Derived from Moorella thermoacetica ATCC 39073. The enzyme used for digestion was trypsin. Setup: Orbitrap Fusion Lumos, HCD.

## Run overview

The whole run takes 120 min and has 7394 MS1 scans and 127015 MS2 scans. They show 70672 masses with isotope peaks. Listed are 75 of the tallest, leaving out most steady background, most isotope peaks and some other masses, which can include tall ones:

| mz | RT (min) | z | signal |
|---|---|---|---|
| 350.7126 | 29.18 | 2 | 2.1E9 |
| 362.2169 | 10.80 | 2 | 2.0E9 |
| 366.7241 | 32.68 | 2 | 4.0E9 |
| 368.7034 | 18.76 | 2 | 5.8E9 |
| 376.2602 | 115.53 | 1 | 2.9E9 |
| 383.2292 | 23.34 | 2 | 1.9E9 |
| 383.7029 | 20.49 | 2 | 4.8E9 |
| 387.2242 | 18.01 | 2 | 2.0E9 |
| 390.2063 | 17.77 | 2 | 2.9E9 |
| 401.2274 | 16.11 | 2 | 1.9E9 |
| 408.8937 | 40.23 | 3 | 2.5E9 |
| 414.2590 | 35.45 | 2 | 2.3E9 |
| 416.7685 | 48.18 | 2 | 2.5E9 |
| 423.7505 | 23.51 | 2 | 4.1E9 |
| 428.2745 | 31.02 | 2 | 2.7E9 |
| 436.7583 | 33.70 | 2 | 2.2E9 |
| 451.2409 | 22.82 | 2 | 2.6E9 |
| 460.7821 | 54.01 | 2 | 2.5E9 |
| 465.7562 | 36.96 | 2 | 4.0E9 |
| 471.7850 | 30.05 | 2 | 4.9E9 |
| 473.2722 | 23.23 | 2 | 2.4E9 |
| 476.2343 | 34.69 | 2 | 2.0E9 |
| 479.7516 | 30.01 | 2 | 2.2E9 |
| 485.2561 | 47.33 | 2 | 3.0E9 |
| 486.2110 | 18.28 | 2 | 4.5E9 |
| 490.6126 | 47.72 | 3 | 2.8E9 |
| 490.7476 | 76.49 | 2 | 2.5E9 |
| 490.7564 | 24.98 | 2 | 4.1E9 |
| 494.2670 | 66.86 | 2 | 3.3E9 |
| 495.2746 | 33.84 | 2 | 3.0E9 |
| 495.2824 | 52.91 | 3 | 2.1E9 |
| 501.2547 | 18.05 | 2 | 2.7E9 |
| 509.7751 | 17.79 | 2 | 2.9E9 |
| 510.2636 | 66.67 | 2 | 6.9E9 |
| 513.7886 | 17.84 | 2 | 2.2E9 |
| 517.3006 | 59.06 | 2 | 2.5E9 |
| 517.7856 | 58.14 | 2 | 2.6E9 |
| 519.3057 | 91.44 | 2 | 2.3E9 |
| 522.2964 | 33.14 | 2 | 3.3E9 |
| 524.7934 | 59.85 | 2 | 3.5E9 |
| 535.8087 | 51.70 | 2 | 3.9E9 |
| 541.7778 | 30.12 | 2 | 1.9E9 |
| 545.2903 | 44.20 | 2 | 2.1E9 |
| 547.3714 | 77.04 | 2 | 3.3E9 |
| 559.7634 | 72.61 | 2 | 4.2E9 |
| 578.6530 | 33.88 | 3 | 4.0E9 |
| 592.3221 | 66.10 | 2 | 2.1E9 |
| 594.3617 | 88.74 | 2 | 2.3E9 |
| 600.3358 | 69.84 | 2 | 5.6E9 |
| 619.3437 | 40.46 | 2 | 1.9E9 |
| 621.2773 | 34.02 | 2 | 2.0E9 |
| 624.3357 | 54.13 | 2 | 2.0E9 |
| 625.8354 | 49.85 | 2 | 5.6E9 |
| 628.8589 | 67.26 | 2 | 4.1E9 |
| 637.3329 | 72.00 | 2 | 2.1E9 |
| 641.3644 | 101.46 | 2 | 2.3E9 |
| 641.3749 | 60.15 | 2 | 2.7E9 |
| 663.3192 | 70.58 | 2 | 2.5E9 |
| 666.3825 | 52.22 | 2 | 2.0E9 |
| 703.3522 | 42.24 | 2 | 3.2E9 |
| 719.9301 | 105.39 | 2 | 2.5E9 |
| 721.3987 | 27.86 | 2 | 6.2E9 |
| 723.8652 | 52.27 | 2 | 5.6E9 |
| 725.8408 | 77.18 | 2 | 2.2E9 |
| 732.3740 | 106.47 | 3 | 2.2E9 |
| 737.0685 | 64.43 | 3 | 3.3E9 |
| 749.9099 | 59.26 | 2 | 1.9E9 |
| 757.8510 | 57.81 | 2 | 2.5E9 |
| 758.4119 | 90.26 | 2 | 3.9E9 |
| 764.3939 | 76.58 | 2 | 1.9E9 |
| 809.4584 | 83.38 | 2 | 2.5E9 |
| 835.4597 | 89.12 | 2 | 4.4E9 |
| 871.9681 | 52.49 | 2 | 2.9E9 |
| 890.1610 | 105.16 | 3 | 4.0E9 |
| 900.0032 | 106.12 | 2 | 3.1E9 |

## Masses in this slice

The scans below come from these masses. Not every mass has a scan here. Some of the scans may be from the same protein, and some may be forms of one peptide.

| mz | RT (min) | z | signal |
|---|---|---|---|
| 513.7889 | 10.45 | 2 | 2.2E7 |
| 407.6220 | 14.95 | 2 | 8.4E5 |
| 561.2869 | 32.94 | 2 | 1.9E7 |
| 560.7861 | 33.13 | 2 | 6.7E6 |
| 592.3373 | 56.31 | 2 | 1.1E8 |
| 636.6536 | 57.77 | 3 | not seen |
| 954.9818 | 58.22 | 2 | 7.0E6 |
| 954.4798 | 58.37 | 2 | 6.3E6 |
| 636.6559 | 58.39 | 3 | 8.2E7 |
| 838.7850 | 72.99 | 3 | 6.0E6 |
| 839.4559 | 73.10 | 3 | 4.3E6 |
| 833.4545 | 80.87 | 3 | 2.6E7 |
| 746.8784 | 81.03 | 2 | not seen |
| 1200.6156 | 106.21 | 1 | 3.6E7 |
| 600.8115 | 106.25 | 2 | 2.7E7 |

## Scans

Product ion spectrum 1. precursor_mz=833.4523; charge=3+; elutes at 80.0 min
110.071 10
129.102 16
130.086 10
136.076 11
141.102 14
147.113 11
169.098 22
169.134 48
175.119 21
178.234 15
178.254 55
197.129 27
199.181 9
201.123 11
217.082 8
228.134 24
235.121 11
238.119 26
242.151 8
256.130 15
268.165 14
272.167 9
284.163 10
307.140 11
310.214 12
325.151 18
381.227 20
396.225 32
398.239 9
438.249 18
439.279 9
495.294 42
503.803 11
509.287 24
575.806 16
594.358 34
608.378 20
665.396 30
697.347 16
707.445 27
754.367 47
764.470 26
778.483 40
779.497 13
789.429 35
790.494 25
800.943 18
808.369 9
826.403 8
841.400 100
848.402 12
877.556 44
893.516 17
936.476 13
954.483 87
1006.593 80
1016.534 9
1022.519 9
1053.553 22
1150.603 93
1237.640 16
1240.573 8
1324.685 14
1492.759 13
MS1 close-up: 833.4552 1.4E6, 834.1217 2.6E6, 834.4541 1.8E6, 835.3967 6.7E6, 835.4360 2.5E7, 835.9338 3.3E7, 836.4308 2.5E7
What it could be:
#1 IPGLQVVAVEPASSPVLSGGMAGPHK, probability 98%
Fragment annotation:
- 841.400: y9
- 1150.603: y12
- 954.483: y10
- 1006.593: b10
- 169.134: PV-CO internal
- 754.367: y8
- 877.556: b9
- 495.294: PGLQV internal
- 778.483: b8
- 594.358: PGLQVV internal
- 396.225: PGLQ internal
- 707.445: b7
- 197.129: PV internal
- 238.119: PAS-H2O internal
- 509.287: y5
- 228.134: QV internal
- 169.098: PA internal
- 1053.553: y11
- 608.378: b6
- 381.227: y3
- 438.249: y4
- 129.102: y1-H2O
- 697.347: y7
- 575.806: y12 2+
- 1237.640: y13
- 256.130: PAS internal
- 268.165: b3
- 141.102: PA-CO internal
- 1492.759: y16
- 936.476: y10-H2O
- 310.214: PVL internal
- 201.123: LS internal
- 235.121: PH internal
- 147.113: y1
- 110.071: H immonium
- 130.086: y1-NH3
- 284.163: SPV internal
- 398.239: GLQV internal
- 242.151: LQ internal

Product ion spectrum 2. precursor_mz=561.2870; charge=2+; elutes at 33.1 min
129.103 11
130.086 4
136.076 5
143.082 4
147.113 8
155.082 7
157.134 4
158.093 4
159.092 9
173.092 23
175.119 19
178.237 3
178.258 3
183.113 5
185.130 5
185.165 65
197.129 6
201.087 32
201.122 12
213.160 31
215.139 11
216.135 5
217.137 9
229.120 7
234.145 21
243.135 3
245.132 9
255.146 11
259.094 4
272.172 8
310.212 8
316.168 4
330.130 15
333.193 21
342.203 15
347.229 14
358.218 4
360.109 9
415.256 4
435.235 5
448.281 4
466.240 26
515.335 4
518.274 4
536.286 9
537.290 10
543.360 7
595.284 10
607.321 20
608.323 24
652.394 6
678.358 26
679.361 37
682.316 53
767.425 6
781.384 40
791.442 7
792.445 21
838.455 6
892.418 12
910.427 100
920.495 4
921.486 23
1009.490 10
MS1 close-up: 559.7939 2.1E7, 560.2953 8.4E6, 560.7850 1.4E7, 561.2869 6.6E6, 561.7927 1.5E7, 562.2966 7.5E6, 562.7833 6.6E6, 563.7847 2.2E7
What it could be:
#1 AEELAATYPR with an M+1 precursor, probability 99%
Fragment annotation:
- 679.361: y6 isotope
- 201.087: b2
- 678.358: y6
- 608.323: y5 isotope
- 173.092: a2
- 792.445: y7 isotope
- 607.321: y5
- 175.119: y1
- 330.130: b3
- 255.146: y2-NH3
- 537.290: y4 isotope
- 536.286: y4
- 272.172: y2
- 791.442: y7
- 435.235: y3
- 136.076: Y immonium
- 518.274: y4-H2O
- 158.093: y1-NH3

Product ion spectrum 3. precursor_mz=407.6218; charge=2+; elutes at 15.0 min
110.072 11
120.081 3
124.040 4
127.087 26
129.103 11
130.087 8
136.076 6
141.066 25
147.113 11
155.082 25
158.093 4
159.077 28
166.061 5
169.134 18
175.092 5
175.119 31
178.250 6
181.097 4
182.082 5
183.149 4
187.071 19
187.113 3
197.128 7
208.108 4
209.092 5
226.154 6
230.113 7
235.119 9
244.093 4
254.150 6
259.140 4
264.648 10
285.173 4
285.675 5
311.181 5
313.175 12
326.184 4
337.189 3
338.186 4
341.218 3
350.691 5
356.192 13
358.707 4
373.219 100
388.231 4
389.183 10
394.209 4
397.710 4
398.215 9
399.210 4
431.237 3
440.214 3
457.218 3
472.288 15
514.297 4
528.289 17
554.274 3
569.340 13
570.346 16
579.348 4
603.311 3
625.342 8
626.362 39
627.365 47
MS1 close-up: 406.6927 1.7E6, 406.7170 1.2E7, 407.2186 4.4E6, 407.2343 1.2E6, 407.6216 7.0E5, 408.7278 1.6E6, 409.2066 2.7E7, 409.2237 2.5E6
What it could be: no reliable match
Seems to contain ions of: GEGPVPTR, charge 2, m/z 406.72; its peaks: y1 175.119, b2 187.071, b3 244.093, y3 373.219, b5 440.214, y4 472.288, y5 569.340, y6 626.362

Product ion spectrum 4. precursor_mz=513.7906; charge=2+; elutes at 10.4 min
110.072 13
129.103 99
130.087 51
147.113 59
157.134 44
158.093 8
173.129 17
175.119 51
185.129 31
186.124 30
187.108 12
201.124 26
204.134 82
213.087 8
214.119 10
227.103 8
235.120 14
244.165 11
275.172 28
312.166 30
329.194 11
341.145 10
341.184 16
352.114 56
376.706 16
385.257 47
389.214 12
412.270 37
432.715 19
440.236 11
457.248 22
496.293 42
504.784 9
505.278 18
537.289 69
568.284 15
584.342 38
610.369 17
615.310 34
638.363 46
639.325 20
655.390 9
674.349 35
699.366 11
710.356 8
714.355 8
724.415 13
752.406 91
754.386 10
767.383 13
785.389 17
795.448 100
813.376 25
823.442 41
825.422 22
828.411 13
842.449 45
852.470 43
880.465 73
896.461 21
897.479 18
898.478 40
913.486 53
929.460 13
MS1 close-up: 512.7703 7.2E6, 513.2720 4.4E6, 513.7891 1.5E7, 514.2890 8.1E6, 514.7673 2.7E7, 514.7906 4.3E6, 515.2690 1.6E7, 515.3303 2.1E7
What it could be:
#1 LAARPENAGK, probability 99%
Fragment annotation:
- 795.448: a8
- 129.103: y1-H2O
- 752.406: b7
- 204.134: y2
- 880.465: b9
- 147.113: y1
- 913.486: y9
- 130.087: y1-NH3
- 638.363: b6
- 842.449: y8
- 157.134: a2
- 852.470: a9
- 823.442: b8
- 412.270: b4
- 615.310: y6
- 185.129: b2
- 186.124: y2-H2O
- 275.172: y3
- 457.248: y9 2+
- 825.422: y8-NH3
- 896.461: y9-NH3
- 505.278: precursor-NH3 2+
- 610.369: a6
- 376.706: b7 2+
- 724.415: a7
- 187.108: y2-NH3
- 389.214: y4
- 341.145: PEN internal
- 754.386: y7-NH3
- 504.784: precursor-H2O 2+
- 227.103: PE internal
Likely interfering peptide: VTEDPDKPK, charge 2, m/z 514.77; its peaks: b2 201.124, y2 244.165, y5 584.342, y6 699.366, y7 828.411, y8 929.460

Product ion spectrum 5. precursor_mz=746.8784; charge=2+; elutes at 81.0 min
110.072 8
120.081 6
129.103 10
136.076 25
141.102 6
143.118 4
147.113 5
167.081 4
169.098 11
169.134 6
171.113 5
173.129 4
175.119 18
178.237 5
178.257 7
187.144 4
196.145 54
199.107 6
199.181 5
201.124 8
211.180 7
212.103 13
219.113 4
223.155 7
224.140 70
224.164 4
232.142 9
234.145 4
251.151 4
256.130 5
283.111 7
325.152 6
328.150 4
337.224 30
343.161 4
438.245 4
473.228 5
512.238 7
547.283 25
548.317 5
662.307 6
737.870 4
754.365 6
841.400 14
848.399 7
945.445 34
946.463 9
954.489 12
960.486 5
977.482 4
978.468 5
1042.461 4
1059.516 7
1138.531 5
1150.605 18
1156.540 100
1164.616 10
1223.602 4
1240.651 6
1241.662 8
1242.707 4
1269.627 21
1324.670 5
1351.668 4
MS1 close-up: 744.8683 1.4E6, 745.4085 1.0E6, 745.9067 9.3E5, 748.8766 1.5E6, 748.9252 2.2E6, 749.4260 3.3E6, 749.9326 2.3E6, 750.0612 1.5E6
Relative to scan 1, this peptide measures about 1005.59 Da lighter. The peaks in common include scan 1's y1, y4, y8, y9, y10 and y12.
What it could be:
#1 PASSPVLSGGMAGPHK, probability 90%
Fragment annotation:
- 1150.605: y12
- 841.400: y9
- 954.489: y10
- 169.098: b2
- 129.103: y1-H2O
- 110.072: H immonium
- 754.365: y8
- 141.102: a2
- 325.152: b4-H2O
- 147.113: y1
- 1324.670: y14
- 256.130: b3
- 438.245: y4
- 343.161: b4

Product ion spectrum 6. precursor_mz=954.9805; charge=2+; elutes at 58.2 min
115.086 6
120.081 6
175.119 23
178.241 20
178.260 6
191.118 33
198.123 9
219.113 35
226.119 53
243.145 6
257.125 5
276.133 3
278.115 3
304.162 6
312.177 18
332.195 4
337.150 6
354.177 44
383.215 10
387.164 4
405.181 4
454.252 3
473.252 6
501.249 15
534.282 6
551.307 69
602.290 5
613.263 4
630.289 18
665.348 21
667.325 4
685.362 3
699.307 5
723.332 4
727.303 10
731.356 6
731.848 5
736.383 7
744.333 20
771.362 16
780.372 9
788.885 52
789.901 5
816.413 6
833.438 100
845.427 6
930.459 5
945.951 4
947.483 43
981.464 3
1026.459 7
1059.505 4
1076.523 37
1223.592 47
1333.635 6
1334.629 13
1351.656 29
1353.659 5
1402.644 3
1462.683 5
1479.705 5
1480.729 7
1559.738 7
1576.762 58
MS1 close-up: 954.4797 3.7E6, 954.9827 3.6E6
What it could be:
#1 AFIPQQFENPANPAAHR with an M+1 precursor, probability 99%
Fragment annotation:
- 833.438: y8
- 551.307: y5
- 1576.762: y14
- 226.119: PQ internal
- 788.885: y14 2+
- 1223.592: y11
- 354.177: PQQ internal
- 947.483: y9
- 1076.523: y10
- 219.113: b2
- 191.118: a2
- 1351.656: y12
- 175.119: y1
- 665.348: y6
- 744.333: PQQFEN internal
- 630.289: PQQFE internal
- 312.177: y2
- 501.249: PQQF internal
- 1334.629: y12-NH3
- 383.215: y3
- 780.372: y14-NH3 2+
- 198.123: PQ-CO internal
- 1559.738: y14-NH3
- 736.383: y7
- 731.356: y13-H2O 2+
- 1333.635: y12-H2O
- 120.081: F immonium
- 816.413: y8-NH3
- 534.282: y5-NH3
- 845.427: y15 2+
- 257.125: QQ internal
- 731.848: y13-NH3 2+
- 1479.705: y13
- 930.459: y9-NH3
- 1462.683: y13-NH3
- 1059.505: y10-NH3
- 332.195: b3
- 667.325: y12-H2O 2+
- 454.252: y4
- 276.133: QF internal
- 685.362: b6

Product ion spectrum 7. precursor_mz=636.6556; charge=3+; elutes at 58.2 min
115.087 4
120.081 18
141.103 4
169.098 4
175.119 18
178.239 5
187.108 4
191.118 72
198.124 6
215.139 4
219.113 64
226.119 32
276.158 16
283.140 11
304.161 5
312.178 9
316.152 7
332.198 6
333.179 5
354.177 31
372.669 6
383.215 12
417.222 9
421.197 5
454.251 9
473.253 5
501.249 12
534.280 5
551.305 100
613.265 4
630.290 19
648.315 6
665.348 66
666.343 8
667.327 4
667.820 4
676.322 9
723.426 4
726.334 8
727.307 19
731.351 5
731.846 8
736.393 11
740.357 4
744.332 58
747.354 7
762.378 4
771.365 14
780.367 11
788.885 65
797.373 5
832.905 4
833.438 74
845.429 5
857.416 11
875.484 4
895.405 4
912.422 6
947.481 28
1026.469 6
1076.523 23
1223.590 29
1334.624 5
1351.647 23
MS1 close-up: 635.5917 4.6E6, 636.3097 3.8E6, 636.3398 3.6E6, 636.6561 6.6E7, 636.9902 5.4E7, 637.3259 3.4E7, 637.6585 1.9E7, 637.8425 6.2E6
What it could be:
#1 AFIPQQFENPANPAAHR, probability 99%
Fragment annotation:
- 551.305: y5
- 833.438: y8
- 191.118: a2
- 665.348: y6
- 788.885: y14 2+
- 219.113: b2
- 744.332: PQQFEN internal
- 226.119: PQ internal
- 354.177: PQQ internal
- 1223.590: y11
- 947.481: y9
- 1076.523: y10
- 1351.647: y12
- 630.290: PQQFE internal
- 175.119: y1
- 120.081: F immonium
- 276.158: y5 2+
- 383.215: y3
- 501.249: PQQF internal
- 780.367: y14-NH3 2+
- 736.393: y7
- 283.140: NPA internal
- 417.222: y8 2+
- 454.251: y4
- 676.322: y12 2+
- 312.178: y2
- 731.846: y13-NH3 2+
- 198.124: PQ-CO internal
- 648.315: y6-NH3
- 332.198: b3
- 845.429: y15 2+
- 1334.624: y12-NH3
- 534.280: y5-NH3
- 731.351: y13-H2O 2+
- 333.179: y6 2+
- 169.098: PA internal
- 141.103: PA-CO internal
- 667.820: y12-NH3 2+
- 667.327: y12-H2O 2+
- 740.357: y13 2+

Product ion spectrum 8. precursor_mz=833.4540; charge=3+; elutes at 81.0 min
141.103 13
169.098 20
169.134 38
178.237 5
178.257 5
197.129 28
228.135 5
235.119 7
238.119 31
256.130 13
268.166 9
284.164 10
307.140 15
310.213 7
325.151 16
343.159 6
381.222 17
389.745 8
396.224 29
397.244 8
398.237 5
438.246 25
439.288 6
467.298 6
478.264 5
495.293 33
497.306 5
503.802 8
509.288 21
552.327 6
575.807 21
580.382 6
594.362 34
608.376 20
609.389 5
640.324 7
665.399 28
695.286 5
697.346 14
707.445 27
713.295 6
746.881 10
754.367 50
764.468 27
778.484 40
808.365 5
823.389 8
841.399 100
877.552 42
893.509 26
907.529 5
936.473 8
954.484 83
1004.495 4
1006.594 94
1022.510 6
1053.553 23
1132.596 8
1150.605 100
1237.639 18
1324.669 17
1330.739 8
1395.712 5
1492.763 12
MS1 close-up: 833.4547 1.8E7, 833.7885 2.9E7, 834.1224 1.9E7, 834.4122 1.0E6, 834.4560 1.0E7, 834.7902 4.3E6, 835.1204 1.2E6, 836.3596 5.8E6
The same precursor as scan 1. Recurring here: that scan's y8, y9, y10, y11, y12, y12 2+, y13 and y16.
What it could be:
#1 IPGLQVVAVEPASSPVLSGGMAGPHK, probability 98%
Fragment annotation:
- 841.399: y9
- 1150.605: y12
- 1006.594: b10
- 954.484: y10
- 754.367: y8
- 877.552: b9
- 778.484: b8
- 169.134: PV-CO internal
- 594.362: PGLQVV internal
- 495.293: PGLQV internal
- 238.119: PAS-H2O internal
- 396.224: PGLQ internal
- 197.129: PV internal
- 707.445: b7
- 438.246: y4
- 1053.553: y11
- 509.288: y5
- 575.807: y12 2+
- 169.098: PA internal
- 608.376: b6
- 1237.639: y13
- 381.222: y3
- 1324.669: y14
- 697.346: y7
- 141.103: PA-CO internal
- 256.130: PAS internal
- 1492.763: y16
- 746.881: y16 2+
- 268.166: b3
- 1132.596: y12-H2O
- 936.473: y10-H2O
- 1330.739: b14-H2O
- 397.244: SPVL internal
- 823.389: y9-H2O
- 640.324: y6
- 310.213: PVL internal
- 235.119: PH internal
- 580.382: a6
- 343.159: PASS internal
- 1395.712: y15
- 228.135: QV internal

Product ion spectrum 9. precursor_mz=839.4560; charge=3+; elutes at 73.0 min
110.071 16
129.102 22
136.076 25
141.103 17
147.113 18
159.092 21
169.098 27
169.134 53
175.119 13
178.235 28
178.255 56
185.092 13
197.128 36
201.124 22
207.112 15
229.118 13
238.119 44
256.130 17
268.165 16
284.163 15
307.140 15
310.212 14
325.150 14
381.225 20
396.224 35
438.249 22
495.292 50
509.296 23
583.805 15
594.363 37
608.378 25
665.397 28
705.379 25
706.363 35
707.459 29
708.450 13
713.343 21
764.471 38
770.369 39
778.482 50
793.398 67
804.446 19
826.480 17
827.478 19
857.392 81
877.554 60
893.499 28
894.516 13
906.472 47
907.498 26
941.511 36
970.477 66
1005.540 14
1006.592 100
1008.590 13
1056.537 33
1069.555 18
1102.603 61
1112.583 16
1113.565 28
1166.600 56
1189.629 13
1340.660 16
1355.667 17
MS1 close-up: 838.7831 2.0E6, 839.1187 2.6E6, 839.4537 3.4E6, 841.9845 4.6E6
What it could be:
#1 IPGLQVVAVEPASSPVLSGGM(+15.99)AGPHK with an M+2 precursor, probability 99%
Fragment annotation:
- 1006.592: b10
- 857.392: y9
- 793.398: y9-CH4SO
- 970.477: y10
- 1102.603: y12-CH4SO
- 877.554: b9
- 1166.600: y12
- 778.482: b8
- 495.292: PGLQV internal
- 238.119: PAS-H2O internal
- 770.369: y8
- 594.363: PGLQVV internal
- 396.224: PGLQ internal
- 706.363: y15 2+
- 707.459: b7
- 608.378: b6
- 129.102: y1-H2O
- 438.249: y4
- 713.343: y7
- 381.225: y3
- 147.113: y1
- 1069.555: y11
- 256.130: PAS internal
- 1340.660: y14
- 110.071: H immonium
- 268.165: b3
- 583.805: y12 2+
- 284.163: SPV internal
- 310.212: PVL internal
- 1189.629: y13-CH4SO

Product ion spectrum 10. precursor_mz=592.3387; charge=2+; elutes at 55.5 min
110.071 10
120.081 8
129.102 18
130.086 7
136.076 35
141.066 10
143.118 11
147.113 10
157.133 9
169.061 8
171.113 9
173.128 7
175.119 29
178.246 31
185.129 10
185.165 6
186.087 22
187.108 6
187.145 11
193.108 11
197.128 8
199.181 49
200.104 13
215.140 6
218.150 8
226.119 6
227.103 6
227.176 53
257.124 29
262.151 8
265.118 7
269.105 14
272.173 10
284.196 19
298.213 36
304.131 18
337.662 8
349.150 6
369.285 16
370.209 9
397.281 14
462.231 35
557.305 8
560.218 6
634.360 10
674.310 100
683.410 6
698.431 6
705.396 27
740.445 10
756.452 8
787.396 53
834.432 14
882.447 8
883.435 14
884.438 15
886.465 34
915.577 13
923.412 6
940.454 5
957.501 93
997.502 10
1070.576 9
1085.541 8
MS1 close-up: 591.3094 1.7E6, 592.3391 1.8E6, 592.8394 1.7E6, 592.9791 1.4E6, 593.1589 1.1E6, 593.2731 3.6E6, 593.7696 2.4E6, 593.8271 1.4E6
What it could be:
#1 ILAVLPDTGER, probability 99%
Fragment annotation:
- 674.310: y6
- 957.501: y9
- 787.396: y7
- 227.176: b2
- 199.181: a2
- 298.213: b3
- 462.231: y4
- 886.465: y8
- 175.119: y1
- 284.196: LAV internal
- 369.285: a4
- 397.281: b4
- 143.118: AV-CO internal
- 185.129: LA internal
- 1070.576: y10
- 171.113: AV internal
- 157.133: LA-CO internal
- 337.662: y6 2+

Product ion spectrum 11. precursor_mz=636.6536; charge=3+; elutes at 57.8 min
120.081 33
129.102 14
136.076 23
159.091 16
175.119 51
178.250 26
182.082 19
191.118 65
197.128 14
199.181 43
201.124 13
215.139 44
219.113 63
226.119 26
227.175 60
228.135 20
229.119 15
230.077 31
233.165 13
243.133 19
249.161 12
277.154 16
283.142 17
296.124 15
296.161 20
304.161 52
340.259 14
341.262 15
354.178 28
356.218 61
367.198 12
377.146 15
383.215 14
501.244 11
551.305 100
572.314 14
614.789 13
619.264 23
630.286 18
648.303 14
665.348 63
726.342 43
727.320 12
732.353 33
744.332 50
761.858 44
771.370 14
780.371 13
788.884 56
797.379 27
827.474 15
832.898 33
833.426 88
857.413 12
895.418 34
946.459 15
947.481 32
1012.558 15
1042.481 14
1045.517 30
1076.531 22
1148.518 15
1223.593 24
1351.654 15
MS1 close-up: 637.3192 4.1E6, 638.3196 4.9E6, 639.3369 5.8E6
Same precursor as scan 7 and at about the same time. Shared peaks include scan 7's y3, y5, y6, y9, y10, y11, y12 and y14 2+.
What it could be:
#1 AFIPQQFENPANPAAHR, probability 99%
Fragment annotation:
- 551.305: y5
- 191.118: a2
- 665.348: y6
- 219.113: b2
- 788.884: y14 2+
- 175.119: y1
- 744.332: PQQFEN internal
- 120.081: F immonium
- 947.481: y9
- 354.178: PQQ internal
- 1223.593: y11
- 1076.531: y10
- 630.286: PQQFE internal
- 283.142: NPA internal
- 1351.654: y12
- 383.215: y3
- 780.371: y14-NH3 2+
- 501.244: PQQF internal

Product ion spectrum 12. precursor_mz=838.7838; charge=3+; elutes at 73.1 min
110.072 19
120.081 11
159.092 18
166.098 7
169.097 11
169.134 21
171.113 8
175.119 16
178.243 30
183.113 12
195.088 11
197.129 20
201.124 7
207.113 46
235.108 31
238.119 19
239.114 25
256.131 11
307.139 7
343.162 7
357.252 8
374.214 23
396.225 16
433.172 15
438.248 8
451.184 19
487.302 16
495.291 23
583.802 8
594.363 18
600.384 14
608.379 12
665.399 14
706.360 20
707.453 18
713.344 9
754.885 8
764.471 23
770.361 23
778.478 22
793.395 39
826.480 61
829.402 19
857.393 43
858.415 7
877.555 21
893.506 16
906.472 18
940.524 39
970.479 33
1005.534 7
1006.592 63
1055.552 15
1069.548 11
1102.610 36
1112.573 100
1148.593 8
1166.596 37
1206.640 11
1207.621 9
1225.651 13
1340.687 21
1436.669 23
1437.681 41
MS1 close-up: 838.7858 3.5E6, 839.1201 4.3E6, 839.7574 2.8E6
Relative to scan 8, this peptide measures about 15.99 Da heavier. Shared peaks include that scan's b6, b7, b8, b9, b10 and y4. Moved by the same mass: scan 8's y7 to 713.344, y8 to 770.361, y9 to 857.393, y10 to 970.479, y11 to 1069.548.
What it could be:
#1 IPGLQVVAVEPASSPVLSGGM(+15.99)AGPHK, probability 98%
Fragment annotation:
- 1006.592: b10
- 857.393: y9
- 793.395: y9-CH4SO
- 1166.596: y12
- 1102.610: y12-CH4SO
- 970.479: y10
- 495.291: PGLQV internal
- 770.361: y8
- 778.478: b8
- 877.555: b9
- 1340.687: y14
- 706.360: y15 2+
- 238.119: PAS-H2O internal
- 110.072: H immonium
- 707.453: b7
- 594.363: PGLQVV internal
- 396.225: PGLQ internal
- 608.379: b6
- 256.131: PAS internal
- 1069.548: y11
- 713.344: y7
- 438.248: y4
- 754.885: y16 2+
- 1148.593: y12-H2O
- 583.802: y12 2+
- 343.162: PASS internal
Likely interfering peptide: SFTDIGDNPELIQAR, charge 2, m/z 838.42; its peaks: y1 175.119, b2 235.108, y3 374.214, b4 451.184, y4 487.302, y5 600.384, y7 826.480, y8 940.524, y9 1055.552, y10 1112.573, y11 1225.651

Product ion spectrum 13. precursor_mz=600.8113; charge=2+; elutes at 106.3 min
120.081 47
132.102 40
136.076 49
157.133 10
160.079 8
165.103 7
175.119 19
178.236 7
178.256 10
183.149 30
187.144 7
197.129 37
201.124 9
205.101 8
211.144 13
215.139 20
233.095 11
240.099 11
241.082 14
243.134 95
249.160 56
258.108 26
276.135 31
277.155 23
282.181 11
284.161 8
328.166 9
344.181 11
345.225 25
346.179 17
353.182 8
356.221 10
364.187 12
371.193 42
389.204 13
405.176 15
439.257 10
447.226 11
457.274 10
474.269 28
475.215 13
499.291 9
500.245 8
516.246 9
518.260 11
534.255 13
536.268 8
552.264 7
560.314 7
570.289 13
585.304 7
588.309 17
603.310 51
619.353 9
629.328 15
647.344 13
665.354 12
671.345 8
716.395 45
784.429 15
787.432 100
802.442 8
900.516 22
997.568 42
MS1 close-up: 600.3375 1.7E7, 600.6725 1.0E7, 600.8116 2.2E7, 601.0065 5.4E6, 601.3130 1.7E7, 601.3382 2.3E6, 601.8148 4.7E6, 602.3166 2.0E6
What it could be:
#1 YLSTSLFQEI, probability 99%
Fragment annotation:
- 243.134: y2-H2O
- 249.160: a2
- 136.076: Y immonium
- 120.081: F immonium
- 371.193: y3-H2O
- 132.102: y1
- 277.155: b2
- 346.179: b3-H2O
- 405.176: FQE internal
- 647.344: b6-H2O
- 389.204: y3
- 534.255: b5-H2O
- 364.187: b3
- 665.354: b6
- 518.260: y4-H2O
- 447.226: b4-H2O
- 536.268: y4
- 552.264: b5

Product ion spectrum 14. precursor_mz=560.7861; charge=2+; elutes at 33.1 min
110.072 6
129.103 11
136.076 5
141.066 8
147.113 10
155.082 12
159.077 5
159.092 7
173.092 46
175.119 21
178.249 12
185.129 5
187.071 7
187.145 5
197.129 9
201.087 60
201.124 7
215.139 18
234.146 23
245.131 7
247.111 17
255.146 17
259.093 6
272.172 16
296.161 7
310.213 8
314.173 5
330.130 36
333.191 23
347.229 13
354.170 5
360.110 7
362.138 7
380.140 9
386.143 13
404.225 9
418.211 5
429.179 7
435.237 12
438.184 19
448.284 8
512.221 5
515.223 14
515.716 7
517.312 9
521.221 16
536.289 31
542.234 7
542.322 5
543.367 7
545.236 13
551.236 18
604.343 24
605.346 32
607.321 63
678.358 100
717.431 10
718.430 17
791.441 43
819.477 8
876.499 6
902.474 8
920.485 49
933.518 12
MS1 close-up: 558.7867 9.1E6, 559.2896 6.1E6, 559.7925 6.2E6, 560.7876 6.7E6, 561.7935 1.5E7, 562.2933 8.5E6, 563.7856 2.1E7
What it could be:
#1 AEELAATYPR, probability 99%
Fragment annotation:
- 678.358: y6
- 607.321: y5
- 201.087: b2
- 920.485: y8
- 173.092: a2
- 791.441: y7
- 330.130: b3
- 536.289: y4
- 175.119: y1
- 255.146: y2-NH3
- 272.172: y2
- 435.237: y3
- 902.474: y8-H2O
- 296.161: ELA-H2O internal
- 259.093: EE internal
- 185.129: LA internal
- 418.211: y3-NH3
- 136.076: Y immonium
- 314.173: ELA internal
Likely interfering peptide: ADGGTLSLAASR, charge 2, m/z 559.79; its peaks: b2 187.071, y3 333.191, y4 404.225, y5 517.312, y6 604.343, y7 717.431

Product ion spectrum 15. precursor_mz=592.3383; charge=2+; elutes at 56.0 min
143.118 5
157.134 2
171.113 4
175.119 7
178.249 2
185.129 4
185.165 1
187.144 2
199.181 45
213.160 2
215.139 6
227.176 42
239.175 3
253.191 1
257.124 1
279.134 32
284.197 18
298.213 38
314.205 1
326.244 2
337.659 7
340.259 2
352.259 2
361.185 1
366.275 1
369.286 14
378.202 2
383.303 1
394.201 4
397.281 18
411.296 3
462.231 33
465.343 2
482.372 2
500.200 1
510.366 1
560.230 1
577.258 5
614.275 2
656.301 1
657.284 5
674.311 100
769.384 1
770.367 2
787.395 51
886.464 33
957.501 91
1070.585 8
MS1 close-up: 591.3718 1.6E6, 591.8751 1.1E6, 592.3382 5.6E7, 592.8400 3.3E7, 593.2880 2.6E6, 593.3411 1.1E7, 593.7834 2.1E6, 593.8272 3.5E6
Same precursor as scan 10 and at about the same time. The peaks in common include that scan's y1, y4, y6, y6 2+, y7, y8, y9 and y10.
What it could be:
#1 ILAVLPDTGER, probability 99%
Fragment annotation:
- 674.311: y6
- 957.501: y9
- 787.395: y7
- 199.181: a2
- 227.176: b2
- 298.213: b3
- 462.231: y4
- 886.464: y8
- 397.281: b4
- 284.197: LAV internal
- 369.286: a4
- 1070.585: y10
- 337.659: y6 2+
- 175.119: y1
- 657.284: y6-NH3
- 577.258: y5
- 143.118: AV-CO internal
- 185.129: LA internal
- 171.113: AV internal
- 394.201: y7 2+
- 157.134: LA-CO internal
- 482.372: a5
- 770.367: y7-NH3
- 213.160: VL internal
- 185.165: VL-CO internal
- 560.230: y5-NH3
- 510.366: b5
- 656.301: y6-H2O
- 769.384: y7-H2O
- 500.200: PDTGE internal
- 361.185: y3

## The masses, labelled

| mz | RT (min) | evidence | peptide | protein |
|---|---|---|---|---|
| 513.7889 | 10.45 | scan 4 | LAARPENAGK | Cysteine synthase (Q2RH20) |
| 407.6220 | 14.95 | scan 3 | no label | - |
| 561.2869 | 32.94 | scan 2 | AEELAATYPR with an M+1 precursor | Cysteine synthase (Q2RH20) |
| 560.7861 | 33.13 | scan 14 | AEELAATYPR | Cysteine synthase (Q2RH20) |
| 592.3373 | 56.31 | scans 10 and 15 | ILAVLPDTGER | Cysteine synthase (Q2RH20) |
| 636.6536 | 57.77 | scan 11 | AFIPQQFENPANPAAHR | Cysteine synthase (Q2RH20) |
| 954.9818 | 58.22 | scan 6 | AFIPQQFENPANPAAHR with an M+1 precursor | Cysteine synthase (Q2RH20) |
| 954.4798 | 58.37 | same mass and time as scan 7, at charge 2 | AFIPQQFENPANPAAHR | Cysteine synthase (Q2RH20) |
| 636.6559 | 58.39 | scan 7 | AFIPQQFENPANPAAHR | Cysteine synthase (Q2RH20) |
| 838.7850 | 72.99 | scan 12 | IPGLQVVAVEPASSPVLSGGM(+15.99)AGPHK | Cysteine synthase (Q2RH20) |
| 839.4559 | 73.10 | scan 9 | IPGLQVVAVEPASSPVLSGGM(+15.99)AGPHK with an M+2 precursor | Cysteine synthase (Q2RH20) |
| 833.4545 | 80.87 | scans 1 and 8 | IPGLQVVAVEPASSPVLSGGMAGPHK | Cysteine synthase (Q2RH20) |
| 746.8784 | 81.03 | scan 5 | PASSPVLSGGMAGPHK | Cysteine synthase (Q2RH20) |
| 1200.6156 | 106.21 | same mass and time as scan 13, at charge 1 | YLSTSLFQEI | Cysteine synthase (Q2RH20) |
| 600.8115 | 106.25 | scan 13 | YLSTSLFQEI | Cysteine synthase (Q2RH20) |

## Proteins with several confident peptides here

- Scans 1, 2, 4, 5, 6, 7, 8, 9, 10, 11, 12, 13, 14 and 15: 7 peptides of Cysteine synthase (Moth_1971, Q2RH20). These scans cover residues 129-155, 194-219, 277-286 and 288-308 of its 308 residues.